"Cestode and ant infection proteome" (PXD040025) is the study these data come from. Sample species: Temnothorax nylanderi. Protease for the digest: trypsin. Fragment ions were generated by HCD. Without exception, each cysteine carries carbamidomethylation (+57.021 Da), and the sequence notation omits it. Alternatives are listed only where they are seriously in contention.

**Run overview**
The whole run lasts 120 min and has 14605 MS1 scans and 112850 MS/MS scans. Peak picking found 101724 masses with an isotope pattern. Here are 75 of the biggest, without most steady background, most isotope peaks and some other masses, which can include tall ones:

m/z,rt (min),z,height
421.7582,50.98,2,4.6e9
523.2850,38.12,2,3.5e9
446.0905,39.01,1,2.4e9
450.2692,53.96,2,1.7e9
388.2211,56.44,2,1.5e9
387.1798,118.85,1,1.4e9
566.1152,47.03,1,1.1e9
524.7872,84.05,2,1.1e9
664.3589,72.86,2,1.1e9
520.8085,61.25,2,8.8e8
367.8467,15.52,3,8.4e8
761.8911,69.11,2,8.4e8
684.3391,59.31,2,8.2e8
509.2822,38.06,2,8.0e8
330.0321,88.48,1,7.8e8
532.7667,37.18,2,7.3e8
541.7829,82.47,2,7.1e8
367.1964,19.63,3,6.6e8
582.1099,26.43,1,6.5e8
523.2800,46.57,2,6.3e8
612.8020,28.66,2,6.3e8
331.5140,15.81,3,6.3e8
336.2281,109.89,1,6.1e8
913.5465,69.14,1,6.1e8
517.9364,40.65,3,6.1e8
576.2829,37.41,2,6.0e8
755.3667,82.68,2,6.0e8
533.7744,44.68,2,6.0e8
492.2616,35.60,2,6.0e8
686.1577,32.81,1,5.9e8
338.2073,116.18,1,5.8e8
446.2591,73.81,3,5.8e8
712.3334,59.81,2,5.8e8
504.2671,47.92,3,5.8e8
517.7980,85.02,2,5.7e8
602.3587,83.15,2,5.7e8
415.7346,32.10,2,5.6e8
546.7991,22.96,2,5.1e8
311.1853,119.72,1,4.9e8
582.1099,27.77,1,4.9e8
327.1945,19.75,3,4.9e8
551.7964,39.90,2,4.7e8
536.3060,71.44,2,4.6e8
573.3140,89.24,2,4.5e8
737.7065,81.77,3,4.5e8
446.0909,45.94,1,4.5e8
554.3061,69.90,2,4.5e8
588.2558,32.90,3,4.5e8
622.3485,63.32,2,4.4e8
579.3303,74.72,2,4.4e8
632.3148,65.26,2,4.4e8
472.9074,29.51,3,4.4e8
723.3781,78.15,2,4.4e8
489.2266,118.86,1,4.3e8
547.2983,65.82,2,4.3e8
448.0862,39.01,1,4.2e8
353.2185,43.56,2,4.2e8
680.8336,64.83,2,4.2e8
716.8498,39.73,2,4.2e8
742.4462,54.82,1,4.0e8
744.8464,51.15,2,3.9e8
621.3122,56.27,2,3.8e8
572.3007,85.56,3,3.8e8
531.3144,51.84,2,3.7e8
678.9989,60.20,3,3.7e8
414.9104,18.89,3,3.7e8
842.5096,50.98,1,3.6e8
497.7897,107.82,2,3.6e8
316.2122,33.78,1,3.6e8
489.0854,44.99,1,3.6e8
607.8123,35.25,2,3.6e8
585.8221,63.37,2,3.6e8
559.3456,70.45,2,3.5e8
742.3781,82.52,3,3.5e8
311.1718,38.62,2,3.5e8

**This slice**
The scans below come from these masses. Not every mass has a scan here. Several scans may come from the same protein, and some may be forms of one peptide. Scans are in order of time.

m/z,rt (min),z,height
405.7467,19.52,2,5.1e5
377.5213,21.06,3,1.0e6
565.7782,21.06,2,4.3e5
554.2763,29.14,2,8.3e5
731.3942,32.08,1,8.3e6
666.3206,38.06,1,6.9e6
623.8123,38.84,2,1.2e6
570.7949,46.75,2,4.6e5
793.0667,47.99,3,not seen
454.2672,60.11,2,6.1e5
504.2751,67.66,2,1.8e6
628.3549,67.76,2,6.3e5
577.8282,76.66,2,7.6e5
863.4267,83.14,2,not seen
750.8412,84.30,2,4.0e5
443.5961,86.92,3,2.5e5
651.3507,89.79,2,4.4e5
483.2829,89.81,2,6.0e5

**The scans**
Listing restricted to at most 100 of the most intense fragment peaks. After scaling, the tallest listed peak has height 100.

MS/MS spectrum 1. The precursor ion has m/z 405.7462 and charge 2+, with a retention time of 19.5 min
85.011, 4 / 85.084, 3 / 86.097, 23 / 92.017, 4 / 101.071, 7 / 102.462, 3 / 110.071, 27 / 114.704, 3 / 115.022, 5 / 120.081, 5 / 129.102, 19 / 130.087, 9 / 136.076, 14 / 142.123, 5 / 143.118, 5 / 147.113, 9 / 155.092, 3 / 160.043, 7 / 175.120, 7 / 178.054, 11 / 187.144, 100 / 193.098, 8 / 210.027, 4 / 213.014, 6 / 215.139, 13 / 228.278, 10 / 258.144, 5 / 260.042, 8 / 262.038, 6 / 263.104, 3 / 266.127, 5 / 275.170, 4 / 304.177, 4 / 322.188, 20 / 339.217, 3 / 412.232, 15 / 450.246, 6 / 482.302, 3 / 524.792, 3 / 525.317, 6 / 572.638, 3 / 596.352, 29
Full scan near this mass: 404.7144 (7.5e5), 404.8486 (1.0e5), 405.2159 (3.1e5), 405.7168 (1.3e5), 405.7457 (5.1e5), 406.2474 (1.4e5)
Assigned peaks:
147.11	y1 +K
275.17	y2 +Q
412.23	y3 +H
525.32	y4 +L
596.35	y5 +A
215.14	b2 +TI
129.10	y1-H2O
130.09	y1-NH3
258.14	y2-NH3
187.14	a2
266.13	int. HQ
322.19	int. ALH
450.25	int. ALHQ
86.10	imm L/I
101.07	imm Q
110.07	imm H
Candidate: TIALHQK - 90%
From: Aminopeptidase (LOC112454034, A0A6J1PPG1, Temnothorax curvispinosus)

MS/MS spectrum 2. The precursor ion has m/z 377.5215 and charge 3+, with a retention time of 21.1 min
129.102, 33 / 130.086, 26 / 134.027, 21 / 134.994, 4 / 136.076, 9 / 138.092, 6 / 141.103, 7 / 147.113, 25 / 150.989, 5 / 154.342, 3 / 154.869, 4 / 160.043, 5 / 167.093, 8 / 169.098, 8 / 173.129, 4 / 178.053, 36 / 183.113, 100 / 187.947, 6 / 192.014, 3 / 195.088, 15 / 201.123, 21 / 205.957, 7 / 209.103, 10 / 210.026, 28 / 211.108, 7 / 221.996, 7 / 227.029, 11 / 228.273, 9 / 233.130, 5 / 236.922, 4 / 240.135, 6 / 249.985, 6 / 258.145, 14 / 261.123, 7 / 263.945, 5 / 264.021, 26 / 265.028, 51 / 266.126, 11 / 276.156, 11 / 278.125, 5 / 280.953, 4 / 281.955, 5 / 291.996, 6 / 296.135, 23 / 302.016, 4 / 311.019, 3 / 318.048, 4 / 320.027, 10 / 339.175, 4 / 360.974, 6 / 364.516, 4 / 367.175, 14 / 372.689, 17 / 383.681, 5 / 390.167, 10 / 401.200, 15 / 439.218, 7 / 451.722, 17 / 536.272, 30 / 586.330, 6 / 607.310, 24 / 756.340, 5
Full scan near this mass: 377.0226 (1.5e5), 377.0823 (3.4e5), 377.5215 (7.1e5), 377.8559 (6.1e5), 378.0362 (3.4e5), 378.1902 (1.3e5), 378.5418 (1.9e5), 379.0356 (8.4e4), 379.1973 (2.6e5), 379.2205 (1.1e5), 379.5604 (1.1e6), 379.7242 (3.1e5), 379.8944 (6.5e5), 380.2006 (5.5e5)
Assigned peaks:
147.11	y1 +K
276.16	y2 +E
439.22	y3 +Y
536.27	y4 +P
607.31	y5 +A
372.69	y6^2+ +H
401.20	y7^2+ +G
451.72	y8^2+ +T
129.10	y1-H2O
130.09	y1-NH3
258.15	y2-H2O
211.11	b2-H2O
201.12	a2
266.13	int. GHA
278.13	int. TGH-H2O
296.14	int. TGH
367.18	int. TGHA
390.17	int. PYE
136.08	imm Y
Candidate: EVTGHAPYEK - 99%
From: 60S ribosomal protein L36 (LOC112456956, A0A6J1Q3N7, Temnothorax curvispinosus)

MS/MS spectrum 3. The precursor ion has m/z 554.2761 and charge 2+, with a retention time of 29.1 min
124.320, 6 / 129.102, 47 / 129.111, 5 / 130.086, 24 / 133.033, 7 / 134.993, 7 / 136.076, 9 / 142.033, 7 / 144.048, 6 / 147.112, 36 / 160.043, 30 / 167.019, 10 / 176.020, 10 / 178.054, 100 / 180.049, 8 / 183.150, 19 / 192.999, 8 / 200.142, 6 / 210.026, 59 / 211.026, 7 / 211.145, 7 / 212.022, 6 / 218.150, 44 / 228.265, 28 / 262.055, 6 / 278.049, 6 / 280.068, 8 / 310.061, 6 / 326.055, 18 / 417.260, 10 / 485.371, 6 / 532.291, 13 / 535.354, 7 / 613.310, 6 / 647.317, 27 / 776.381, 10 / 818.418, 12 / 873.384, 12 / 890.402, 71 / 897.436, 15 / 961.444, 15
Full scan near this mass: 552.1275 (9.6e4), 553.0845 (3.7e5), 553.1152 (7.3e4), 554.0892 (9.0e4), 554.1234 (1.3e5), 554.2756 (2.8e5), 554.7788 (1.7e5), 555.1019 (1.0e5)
Assigned peaks:
147.11	y1 +K
218.15	y2 +A
417.26	b3 +RFL
532.29	b4 +D
647.32	b5 +D
890.40	b7 +QD
961.44	b8 +A
129.10	y1-H2O
130.09	y1-NH3
200.14	y2-H2O
873.38	b7-NH3
Candidate: RFLDDQDAK - 85%
From: Aminopeptidase (LOC112454034, A0A6J1PPG1, Temnothorax curvispinosus)

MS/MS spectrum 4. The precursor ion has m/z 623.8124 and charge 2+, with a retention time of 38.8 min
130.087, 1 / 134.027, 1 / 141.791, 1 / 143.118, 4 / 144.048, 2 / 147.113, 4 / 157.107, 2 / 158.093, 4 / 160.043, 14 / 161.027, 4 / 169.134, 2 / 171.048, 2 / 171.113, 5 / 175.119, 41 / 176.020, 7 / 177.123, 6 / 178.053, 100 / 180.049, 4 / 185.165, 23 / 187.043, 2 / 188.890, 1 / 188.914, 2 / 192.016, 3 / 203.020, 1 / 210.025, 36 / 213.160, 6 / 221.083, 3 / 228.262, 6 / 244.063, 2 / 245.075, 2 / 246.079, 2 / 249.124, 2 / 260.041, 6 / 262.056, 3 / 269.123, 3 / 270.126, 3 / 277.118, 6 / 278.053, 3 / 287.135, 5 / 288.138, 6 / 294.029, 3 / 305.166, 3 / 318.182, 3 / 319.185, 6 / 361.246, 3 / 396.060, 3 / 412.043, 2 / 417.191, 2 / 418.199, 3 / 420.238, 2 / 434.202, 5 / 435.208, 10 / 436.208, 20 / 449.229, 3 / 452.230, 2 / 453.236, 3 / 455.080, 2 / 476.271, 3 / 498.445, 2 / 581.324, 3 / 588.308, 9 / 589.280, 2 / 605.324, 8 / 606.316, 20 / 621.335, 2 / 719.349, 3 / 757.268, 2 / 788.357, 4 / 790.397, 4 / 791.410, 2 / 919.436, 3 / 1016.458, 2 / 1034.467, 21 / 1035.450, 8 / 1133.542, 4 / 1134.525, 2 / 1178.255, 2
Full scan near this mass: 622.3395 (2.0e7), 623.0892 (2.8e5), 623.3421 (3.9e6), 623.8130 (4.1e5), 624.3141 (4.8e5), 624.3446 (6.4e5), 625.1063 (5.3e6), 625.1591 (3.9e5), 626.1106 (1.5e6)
Assigned peaks:
147.11	y1 +K
361.25	y3 +TL
476.27	y4 +D
605.32	y5 +E
719.35	y6 +N
790.40	y7 +A
919.44	y8 +E
1034.47	y9 +D
1133.54	y10 +V
213.16	b2 +IV
130.09	y1-NH3
1016.46	y9-H2O
185.17	a2
Candidate: IVDEANEDTLK - 99%
From: Troponin I (LOC112454475, A0A6J1PPL1, Temnothorax curvispinosus)

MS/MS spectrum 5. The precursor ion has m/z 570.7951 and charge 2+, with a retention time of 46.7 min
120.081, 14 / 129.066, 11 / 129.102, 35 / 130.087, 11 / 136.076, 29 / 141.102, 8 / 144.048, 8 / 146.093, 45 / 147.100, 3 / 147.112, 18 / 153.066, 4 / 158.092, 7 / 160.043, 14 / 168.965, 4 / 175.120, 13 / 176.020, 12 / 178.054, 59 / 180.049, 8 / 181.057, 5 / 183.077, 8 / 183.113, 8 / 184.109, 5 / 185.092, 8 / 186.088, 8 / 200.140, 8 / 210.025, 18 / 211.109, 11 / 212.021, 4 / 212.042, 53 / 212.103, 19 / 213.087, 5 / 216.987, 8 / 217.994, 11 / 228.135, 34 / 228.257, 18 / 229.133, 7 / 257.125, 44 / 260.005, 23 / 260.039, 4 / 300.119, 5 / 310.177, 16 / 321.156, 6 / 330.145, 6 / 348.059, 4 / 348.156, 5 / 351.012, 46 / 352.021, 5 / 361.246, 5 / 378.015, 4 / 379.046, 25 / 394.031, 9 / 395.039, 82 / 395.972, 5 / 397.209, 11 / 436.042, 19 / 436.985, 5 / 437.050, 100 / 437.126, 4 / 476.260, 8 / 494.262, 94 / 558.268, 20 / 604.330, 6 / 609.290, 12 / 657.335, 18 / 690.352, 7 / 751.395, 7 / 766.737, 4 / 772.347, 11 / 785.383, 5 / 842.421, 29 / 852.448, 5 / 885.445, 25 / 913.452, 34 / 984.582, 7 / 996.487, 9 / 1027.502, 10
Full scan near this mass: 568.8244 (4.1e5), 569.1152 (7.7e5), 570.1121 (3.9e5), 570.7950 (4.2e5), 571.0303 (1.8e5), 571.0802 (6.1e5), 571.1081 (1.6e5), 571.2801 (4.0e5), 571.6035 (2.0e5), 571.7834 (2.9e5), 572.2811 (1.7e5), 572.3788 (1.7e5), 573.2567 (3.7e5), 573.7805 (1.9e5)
Assigned peaks:
175.12	y1 +R
558.27	y4 +GYY
657.34	y5 +V
785.38	y6 +Q
842.42	y7 +G
913.45	y8 +A
1027.50	y9 +N
228.14	b2 +LN
158.09	y1-NH3
321.16	y2-NH3
211.11	b2-NH3
200.14	a2
136.08	imm Y
Candidate: LNAGQVGYYR - 99%
From: Aminopeptidase (LOC112454034, A0A6J1PPG1, Temnothorax curvispinosus)

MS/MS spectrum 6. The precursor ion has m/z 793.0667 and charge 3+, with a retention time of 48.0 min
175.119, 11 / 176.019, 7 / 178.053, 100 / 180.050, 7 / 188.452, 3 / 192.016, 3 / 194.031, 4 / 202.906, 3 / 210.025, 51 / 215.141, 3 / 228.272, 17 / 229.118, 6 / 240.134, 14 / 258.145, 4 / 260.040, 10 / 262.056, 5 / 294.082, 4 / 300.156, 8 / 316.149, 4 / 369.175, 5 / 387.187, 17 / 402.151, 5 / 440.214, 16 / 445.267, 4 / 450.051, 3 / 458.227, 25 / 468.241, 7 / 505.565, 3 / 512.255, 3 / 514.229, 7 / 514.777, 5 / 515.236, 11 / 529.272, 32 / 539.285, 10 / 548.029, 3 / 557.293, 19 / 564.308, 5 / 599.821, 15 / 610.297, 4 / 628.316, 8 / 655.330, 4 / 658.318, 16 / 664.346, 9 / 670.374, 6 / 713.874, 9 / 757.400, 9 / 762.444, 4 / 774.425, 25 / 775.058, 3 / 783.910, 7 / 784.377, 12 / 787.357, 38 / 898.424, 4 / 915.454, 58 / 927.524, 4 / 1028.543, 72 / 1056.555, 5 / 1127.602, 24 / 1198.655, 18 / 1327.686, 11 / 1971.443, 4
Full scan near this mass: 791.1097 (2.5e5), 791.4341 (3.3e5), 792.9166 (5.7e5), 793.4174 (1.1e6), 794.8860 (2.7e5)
Assigned peaks: -
Candidate: not identified

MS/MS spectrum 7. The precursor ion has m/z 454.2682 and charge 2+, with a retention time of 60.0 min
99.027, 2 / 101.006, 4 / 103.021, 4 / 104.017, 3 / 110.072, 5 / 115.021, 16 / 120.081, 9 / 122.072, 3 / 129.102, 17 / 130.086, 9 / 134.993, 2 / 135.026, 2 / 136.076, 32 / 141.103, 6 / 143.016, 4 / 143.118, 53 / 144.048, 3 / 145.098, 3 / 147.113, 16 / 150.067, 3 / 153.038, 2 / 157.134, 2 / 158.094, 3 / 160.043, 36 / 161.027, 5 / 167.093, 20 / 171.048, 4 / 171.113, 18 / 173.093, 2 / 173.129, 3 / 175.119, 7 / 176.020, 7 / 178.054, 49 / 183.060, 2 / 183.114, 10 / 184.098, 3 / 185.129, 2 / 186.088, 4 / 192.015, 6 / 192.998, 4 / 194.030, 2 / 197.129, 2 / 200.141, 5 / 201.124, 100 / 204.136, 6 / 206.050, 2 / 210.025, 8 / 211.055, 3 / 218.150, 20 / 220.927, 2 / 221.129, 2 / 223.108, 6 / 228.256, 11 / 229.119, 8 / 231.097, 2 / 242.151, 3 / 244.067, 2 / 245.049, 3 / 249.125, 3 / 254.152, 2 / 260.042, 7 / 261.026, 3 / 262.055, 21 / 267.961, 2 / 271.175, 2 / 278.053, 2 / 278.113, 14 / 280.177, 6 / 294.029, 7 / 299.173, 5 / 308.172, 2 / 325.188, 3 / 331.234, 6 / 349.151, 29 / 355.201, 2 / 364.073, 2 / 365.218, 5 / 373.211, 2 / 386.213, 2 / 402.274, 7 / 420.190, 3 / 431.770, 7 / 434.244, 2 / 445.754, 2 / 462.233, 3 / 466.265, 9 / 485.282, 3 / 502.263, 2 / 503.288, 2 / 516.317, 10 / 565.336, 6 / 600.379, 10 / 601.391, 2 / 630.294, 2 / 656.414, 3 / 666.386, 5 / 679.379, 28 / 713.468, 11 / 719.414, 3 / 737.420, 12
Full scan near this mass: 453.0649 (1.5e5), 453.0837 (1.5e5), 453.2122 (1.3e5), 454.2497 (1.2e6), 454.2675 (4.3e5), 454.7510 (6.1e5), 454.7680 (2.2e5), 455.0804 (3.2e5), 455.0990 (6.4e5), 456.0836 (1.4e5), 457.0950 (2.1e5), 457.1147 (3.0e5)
Assigned peaks:
147.11	y1 +K
218.15	y2 +A
365.22	y3 +F
466.27	y4 +T
565.34	y5 +V
666.39	y6 +T
737.42	y7 +A
171.11	b2 +GL
242.15	b3 +A
129.10	y1-H2O
130.09	y1-NH3
200.14	y2-H2O
201.12	y2-NH3
719.41	y7-H2O
325.19	b4-H2O
143.12	a2
445.75	parent-NH3^2+
373.21	int. ATVT
120.08	imm F
Candidate: GLATVTFAK - 99%
From: Aminopeptidase (LOC112454034, A0A6J1PPG1, Temnothorax curvispinosus)

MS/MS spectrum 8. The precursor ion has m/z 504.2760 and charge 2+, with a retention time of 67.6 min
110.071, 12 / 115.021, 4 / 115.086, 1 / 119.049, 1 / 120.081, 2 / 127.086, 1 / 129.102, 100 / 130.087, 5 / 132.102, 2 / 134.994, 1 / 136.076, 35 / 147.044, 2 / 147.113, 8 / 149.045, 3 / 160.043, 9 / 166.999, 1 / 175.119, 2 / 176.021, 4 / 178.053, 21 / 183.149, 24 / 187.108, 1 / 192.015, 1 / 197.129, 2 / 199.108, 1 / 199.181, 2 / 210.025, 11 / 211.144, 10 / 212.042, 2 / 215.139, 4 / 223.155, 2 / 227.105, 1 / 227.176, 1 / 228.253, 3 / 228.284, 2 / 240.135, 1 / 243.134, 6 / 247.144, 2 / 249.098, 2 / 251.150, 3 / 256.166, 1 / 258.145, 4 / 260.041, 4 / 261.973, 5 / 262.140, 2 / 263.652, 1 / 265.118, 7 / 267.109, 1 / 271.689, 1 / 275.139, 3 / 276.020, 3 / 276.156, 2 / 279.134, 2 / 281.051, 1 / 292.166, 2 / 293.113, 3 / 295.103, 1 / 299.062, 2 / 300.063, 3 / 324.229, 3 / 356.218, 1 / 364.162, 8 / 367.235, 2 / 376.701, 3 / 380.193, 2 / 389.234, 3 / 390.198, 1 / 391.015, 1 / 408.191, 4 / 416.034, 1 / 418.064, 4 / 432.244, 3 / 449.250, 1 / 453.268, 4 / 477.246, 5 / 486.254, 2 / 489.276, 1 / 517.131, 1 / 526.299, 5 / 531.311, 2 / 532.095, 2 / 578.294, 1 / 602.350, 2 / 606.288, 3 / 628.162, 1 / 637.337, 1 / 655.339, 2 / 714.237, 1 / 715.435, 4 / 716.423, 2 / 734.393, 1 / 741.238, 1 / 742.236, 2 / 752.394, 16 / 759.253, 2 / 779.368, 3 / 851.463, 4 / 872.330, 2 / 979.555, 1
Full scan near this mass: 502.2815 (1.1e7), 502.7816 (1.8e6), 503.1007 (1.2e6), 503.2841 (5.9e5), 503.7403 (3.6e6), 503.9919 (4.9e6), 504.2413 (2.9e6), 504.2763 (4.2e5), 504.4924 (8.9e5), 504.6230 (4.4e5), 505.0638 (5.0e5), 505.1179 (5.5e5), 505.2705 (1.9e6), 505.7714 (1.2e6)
Assigned peaks:
147.11	y1 +K
262.14	y2 +D
432.24	y4 +GL
531.31	y5 +V
602.35	y6 +A
715.44	y7 +L
293.11	b2 +YE
129.10	y1-H2O
130.09	y1-NH3
265.12	a2
136.08	imm Y
Candidate: YELAVGLDK - 99%
From: 60S ribosomal protein L36 (LOC112456956, A0A6J1Q3N7, Temnothorax curvispinosus)

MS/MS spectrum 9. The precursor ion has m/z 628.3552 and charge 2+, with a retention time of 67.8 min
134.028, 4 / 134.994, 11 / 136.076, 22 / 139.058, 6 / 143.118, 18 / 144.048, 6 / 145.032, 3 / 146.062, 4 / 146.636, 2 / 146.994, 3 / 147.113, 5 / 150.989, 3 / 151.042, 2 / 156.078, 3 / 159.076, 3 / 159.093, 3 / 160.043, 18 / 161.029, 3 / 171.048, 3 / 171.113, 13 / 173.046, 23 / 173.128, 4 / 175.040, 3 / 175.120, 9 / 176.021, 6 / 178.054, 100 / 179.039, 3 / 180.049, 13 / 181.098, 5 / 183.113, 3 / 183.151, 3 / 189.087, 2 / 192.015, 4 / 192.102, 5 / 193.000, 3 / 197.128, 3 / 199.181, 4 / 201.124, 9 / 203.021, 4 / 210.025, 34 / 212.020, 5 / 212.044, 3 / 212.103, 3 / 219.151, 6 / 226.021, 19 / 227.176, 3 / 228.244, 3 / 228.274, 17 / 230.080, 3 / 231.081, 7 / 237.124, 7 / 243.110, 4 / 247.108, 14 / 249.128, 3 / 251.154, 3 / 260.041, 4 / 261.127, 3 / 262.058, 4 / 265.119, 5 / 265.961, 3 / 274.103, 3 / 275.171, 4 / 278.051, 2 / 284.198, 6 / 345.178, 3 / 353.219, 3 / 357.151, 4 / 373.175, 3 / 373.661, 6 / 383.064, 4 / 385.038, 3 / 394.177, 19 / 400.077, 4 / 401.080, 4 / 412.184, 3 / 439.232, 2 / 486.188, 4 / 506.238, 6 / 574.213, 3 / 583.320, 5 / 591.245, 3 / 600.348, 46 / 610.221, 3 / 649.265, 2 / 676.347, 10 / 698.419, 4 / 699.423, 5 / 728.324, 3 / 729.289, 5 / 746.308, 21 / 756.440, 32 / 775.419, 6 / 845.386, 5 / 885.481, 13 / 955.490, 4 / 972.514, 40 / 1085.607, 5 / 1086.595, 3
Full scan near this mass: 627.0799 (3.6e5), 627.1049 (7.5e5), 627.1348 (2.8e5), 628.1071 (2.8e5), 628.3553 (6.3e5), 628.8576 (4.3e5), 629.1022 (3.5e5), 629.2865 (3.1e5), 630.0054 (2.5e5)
Assigned peaks:
175.12	y1 +R
600.35	y5
699.42	y6 +V
756.44	y7 +G
885.48	y8 +E
972.51	y9 +S
1085.61	y10 +I
171.11	b2 +GI
284.20	b3 +I
583.32	y5-NH3
955.49	y9-NH3
353.22	b4-H2O
143.12	a2
274.10	int. SEG
373.18	int. SEGV
Candidate: GIISEGVPNTIR - 99%
From: Cytochrome b-c1 complex subunit 8 (LOC112467252, A0A6J1RFF7, Temnothorax curvispinosus)

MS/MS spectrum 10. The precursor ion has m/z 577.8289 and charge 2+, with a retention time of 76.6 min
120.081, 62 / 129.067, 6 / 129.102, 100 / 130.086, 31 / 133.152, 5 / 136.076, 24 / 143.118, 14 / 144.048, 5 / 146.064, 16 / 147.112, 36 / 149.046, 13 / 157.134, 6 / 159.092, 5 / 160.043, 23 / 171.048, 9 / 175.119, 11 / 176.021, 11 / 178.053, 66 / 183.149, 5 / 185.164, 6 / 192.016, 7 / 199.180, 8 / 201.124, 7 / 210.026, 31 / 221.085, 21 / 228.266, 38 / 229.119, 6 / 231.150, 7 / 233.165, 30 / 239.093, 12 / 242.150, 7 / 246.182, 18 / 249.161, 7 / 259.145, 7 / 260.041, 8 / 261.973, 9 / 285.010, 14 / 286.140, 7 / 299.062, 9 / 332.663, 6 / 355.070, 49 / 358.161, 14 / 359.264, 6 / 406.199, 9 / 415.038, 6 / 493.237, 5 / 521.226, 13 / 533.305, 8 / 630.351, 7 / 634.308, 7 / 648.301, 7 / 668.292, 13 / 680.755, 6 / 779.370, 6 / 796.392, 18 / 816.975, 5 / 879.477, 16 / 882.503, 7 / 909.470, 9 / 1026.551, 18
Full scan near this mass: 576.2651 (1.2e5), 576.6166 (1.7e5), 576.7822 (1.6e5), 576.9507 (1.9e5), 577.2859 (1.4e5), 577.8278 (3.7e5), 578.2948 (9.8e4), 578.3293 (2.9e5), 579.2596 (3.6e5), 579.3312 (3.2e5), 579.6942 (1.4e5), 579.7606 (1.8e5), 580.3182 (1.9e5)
Assigned peaks:
147.11	y1 +K
246.18	y2 +V
359.26	y3 +I
879.48	y7
1026.55	y8 +F
796.39	b6
909.47	b7 +I
129.10	y1-H2O
130.09	y1-NH3
259.15	b2-NH3
779.37	b6-NH3
358.16	int. DIE
406.20	int. IEY
521.23	int. DIEY
120.08	imm F
136.08	imm Y
Candidate: KFDIEYIVK - 99%
From: Troponin I (LOC112454475, A0A6J1PPL1, Temnothorax curvispinosus)

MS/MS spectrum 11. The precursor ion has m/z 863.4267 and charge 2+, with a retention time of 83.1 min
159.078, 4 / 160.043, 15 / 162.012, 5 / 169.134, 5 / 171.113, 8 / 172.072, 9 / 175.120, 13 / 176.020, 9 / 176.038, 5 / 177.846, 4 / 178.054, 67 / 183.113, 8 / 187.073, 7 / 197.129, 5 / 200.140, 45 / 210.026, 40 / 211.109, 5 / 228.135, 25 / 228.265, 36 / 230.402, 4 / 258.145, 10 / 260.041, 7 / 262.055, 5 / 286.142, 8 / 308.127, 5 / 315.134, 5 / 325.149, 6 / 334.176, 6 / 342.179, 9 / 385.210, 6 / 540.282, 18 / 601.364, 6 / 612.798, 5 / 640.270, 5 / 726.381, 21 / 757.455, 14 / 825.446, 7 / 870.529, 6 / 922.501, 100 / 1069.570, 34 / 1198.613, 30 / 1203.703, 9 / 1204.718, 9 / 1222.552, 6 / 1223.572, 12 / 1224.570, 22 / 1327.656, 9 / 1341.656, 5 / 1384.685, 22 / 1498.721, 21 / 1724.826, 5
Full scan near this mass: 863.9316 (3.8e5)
Assigned peaks:
175.12	y1 +R
540.28	y4 +YTT
726.38	y6 +SV
825.45	y7 +V
922.50	y8 +P
1069.57	y9 +F
1198.61	y10 +E
1327.66	y11 +E
1384.69	y12 +G
1498.72	y13 +N
228.14	b2 +NL
342.18	b3 +N
211.11	b2-NH3
325.15	b3-NH3
200.14	a2
159.08	int. GE-CO
169.13	int. PV-CO
172.07	int. NG
187.07	int. GE
197.13	int. PV
Candidate: NLNGEEFPVSVYTTR - 99%
From: Aminopeptidase (LOC112454034, A0A6J1PPG1, Temnothorax curvispinosus)

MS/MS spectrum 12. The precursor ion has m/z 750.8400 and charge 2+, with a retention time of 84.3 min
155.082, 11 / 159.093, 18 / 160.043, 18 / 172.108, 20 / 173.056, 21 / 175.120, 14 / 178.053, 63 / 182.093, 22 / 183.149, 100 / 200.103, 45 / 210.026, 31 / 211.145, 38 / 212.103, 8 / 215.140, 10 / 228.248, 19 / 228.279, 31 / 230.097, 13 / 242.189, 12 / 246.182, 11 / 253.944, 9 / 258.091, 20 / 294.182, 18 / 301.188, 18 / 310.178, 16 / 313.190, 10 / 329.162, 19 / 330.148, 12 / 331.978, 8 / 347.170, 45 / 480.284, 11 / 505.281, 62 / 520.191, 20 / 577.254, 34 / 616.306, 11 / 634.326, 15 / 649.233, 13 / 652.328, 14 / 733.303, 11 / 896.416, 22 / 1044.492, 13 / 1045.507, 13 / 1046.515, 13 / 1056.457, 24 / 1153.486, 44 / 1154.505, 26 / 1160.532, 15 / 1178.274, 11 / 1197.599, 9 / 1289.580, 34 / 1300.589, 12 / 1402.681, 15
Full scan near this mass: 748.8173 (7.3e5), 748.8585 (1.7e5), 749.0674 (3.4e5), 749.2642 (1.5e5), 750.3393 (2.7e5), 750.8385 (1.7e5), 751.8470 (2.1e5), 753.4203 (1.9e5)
Assigned peaks:
294.18	y2 +FK
505.28	y4 +PN
634.33	y5 +E
896.42	y7 +FD
1056.46	y8 +C
1153.49	y9 +P
577.25	y9^2+
1300.59	y10 +F
200.10	b2 +QA
347.17	b3 +F
616.31	y5-H2O
182.09	b2-H2O
329.16	b3-H2O
330.15	b3-NH3
733.30	b6-H2O
172.11	a2
520.19	int. PCFD
649.23	int. PCFDE
Candidate: QAFPCFDEPNFK via the M+1 peak - 99%
From: Aminopeptidase (LOC112454034, A0A6J1PPG1, Temnothorax curvispinosus)

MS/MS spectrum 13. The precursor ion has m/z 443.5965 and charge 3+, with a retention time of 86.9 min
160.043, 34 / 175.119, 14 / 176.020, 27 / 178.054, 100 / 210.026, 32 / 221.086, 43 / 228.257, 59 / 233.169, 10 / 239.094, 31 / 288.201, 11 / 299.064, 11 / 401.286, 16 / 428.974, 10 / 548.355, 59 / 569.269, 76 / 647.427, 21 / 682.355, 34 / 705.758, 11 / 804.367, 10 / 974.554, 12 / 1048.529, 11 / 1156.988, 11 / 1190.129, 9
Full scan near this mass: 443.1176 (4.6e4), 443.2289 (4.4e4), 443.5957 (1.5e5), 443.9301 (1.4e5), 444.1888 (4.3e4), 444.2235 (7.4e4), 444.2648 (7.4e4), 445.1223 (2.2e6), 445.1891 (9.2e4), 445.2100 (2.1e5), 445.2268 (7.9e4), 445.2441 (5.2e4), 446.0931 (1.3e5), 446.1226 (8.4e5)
Assigned peaks:
175.12	y1 +R
288.20	y2 +I
401.29	y3 +I
548.36	y4 +F
647.43	y5 +V
569.27	b5
682.36	b6 +I
Candidate: REPADIVFIIR - 99%
From: DnaJ protein homolog 1-like (LOC112453354, A0A6J1PJS4, Temnothorax curvispinosus)

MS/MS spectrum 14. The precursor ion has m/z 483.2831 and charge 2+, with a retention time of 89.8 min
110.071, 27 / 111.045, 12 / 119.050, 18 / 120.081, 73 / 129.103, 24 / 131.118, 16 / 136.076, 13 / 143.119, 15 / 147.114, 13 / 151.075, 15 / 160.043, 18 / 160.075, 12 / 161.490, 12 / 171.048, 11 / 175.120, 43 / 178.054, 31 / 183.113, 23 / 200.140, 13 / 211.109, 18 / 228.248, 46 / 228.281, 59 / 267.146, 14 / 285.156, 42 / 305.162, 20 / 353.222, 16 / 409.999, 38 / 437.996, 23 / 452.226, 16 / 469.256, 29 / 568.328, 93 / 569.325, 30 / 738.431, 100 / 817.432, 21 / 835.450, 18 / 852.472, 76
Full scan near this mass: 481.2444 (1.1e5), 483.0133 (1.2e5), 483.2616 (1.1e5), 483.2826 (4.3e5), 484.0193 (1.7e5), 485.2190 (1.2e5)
Assigned peaks:
175.12	y1 +R
469.26	y3 +FF
568.33	y4 +V
738.43	y6 +GI
852.47	y7 +N
285.16	b3 +ING
305.16	y2-NH3
452.23	y3-NH3
835.45	y7-NH3
211.11	b2-NH3
267.15	b3-H2O
200.14	a2
120.08	imm F
Candidate: INGIVFFR - 99%
From: Cytochrome b-c1 complex subunit 8 (LOC112467252, A0A6J1RFF7, Temnothorax curvispinosus)

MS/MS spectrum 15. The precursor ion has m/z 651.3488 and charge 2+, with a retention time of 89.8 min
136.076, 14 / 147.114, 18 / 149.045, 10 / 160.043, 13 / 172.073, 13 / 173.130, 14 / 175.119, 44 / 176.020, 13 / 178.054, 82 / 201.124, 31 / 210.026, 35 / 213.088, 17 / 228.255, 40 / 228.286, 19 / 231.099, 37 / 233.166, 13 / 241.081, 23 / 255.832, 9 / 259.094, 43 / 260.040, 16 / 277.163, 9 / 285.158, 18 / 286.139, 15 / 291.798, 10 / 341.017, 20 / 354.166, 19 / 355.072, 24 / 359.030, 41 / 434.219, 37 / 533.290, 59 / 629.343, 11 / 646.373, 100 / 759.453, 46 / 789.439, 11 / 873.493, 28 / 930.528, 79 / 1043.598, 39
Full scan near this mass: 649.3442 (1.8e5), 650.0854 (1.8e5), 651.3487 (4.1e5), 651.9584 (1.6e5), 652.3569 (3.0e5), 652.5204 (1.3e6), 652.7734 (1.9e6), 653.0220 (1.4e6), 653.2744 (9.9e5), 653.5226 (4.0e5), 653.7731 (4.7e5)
Assigned peaks:
175.12	y1 +R
434.22	y3 +QM
533.29	y4 +V
646.37	y5 +L
759.45	y6 +I
873.49	y7 +N
930.53	y8 +G
1043.60	y9 +L
259.09	b2 +EE
629.34	y5-NH3
241.08	b2-H2O
354.17	b3-H2O
231.10	a2
172.07	int. GN
285.16	int. LGN
Candidate: EELGNILVQMR - 99%
From: 60S ribosomal protein L36 (LOC112456956, A0A6J1Q3N7, Temnothorax curvispinosus)

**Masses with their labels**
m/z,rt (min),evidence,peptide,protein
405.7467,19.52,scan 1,TIALHQK,Aminopeptidase (A0A6J1PPG1)
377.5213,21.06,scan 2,EVTGHAPYEK,60S ribosomal protein L36 (A0A6J1Q3N7)
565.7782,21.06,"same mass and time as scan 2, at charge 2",EVTGHAPYEK,60S ribosomal protein L36 (A0A6J1Q3N7)
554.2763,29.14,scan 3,RFLDDQDAK,Aminopeptidase (A0A6J1PPG1)
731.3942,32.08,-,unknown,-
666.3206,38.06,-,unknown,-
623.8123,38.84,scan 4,IVDEANEDTLK,Troponin I (A0A6J1PPL1)
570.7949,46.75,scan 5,LNAGQVGYYR,Aminopeptidase (A0A6J1PPG1)
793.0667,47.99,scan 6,unknown,-
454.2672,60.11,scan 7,GLATVTFAK,Aminopeptidase (A0A6J1PPG1)
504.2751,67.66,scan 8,YELAVGLDK,60S ribosomal protein L36 (A0A6J1Q3N7)
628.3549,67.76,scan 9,GIISEGVPNTIR,Cytochrome b-c1 complex subunit 8 (A0A6J1RFF7)
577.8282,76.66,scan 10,KFDIEYIVK,Troponin I (A0A6J1PPL1)
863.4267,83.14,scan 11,NLNGEEFPVSVYTTR,Aminopeptidase (A0A6J1PPG1)
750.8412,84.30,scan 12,QAFPCFDEPNFK via the M+1 peak,Aminopeptidase (A0A6J1PPG1)
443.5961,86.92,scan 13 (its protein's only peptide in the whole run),REPADIVFIIR,DnaJ protein homolog 1-like (A0A6J1PJS4) (rests on one peptide)
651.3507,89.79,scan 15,EELGNILVQMR,60S ribosomal protein L36 (A0A6J1Q3N7)
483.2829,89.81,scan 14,INGIVFFR,Cytochrome b-c1 complex subunit 8 (A0A6J1RFF7)

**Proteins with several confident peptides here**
- Scans 1, 3, 5, 7, 11 and 12: 6 peptides of Aminopeptidase (LOC112454034, A0A6J1PPG1, Temnothorax curvispinosus). These scans cover residues 133-139, 230-241, 275-283, 309-323, 576-584 and 635-644 of its 989 residues.
- Scans 2, 8 and 15: 3 peptides of 60S ribosomal protein L36 (LOC112456956, A0A6J1Q3N7, Temnothorax curvispinosus). These scans cover residues 5-13, 57-66 and 99-109 of its 116 residues.
- Scans 4 and 10: 2 peptides of Troponin I (LOC112454475, A0A6J1PPL1, Temnothorax curvispinosus). These scans cover residues 89-99 and 116-124 of its 224 residues.
- Scans 9 and 14: 2 peptides of Cytochrome b-c1 complex subunit 8 (LOC112467252, A0A6J1RFF7, Temnothorax curvispinosus). These scans cover residues 11-18 and 29-40 of its 82 residues.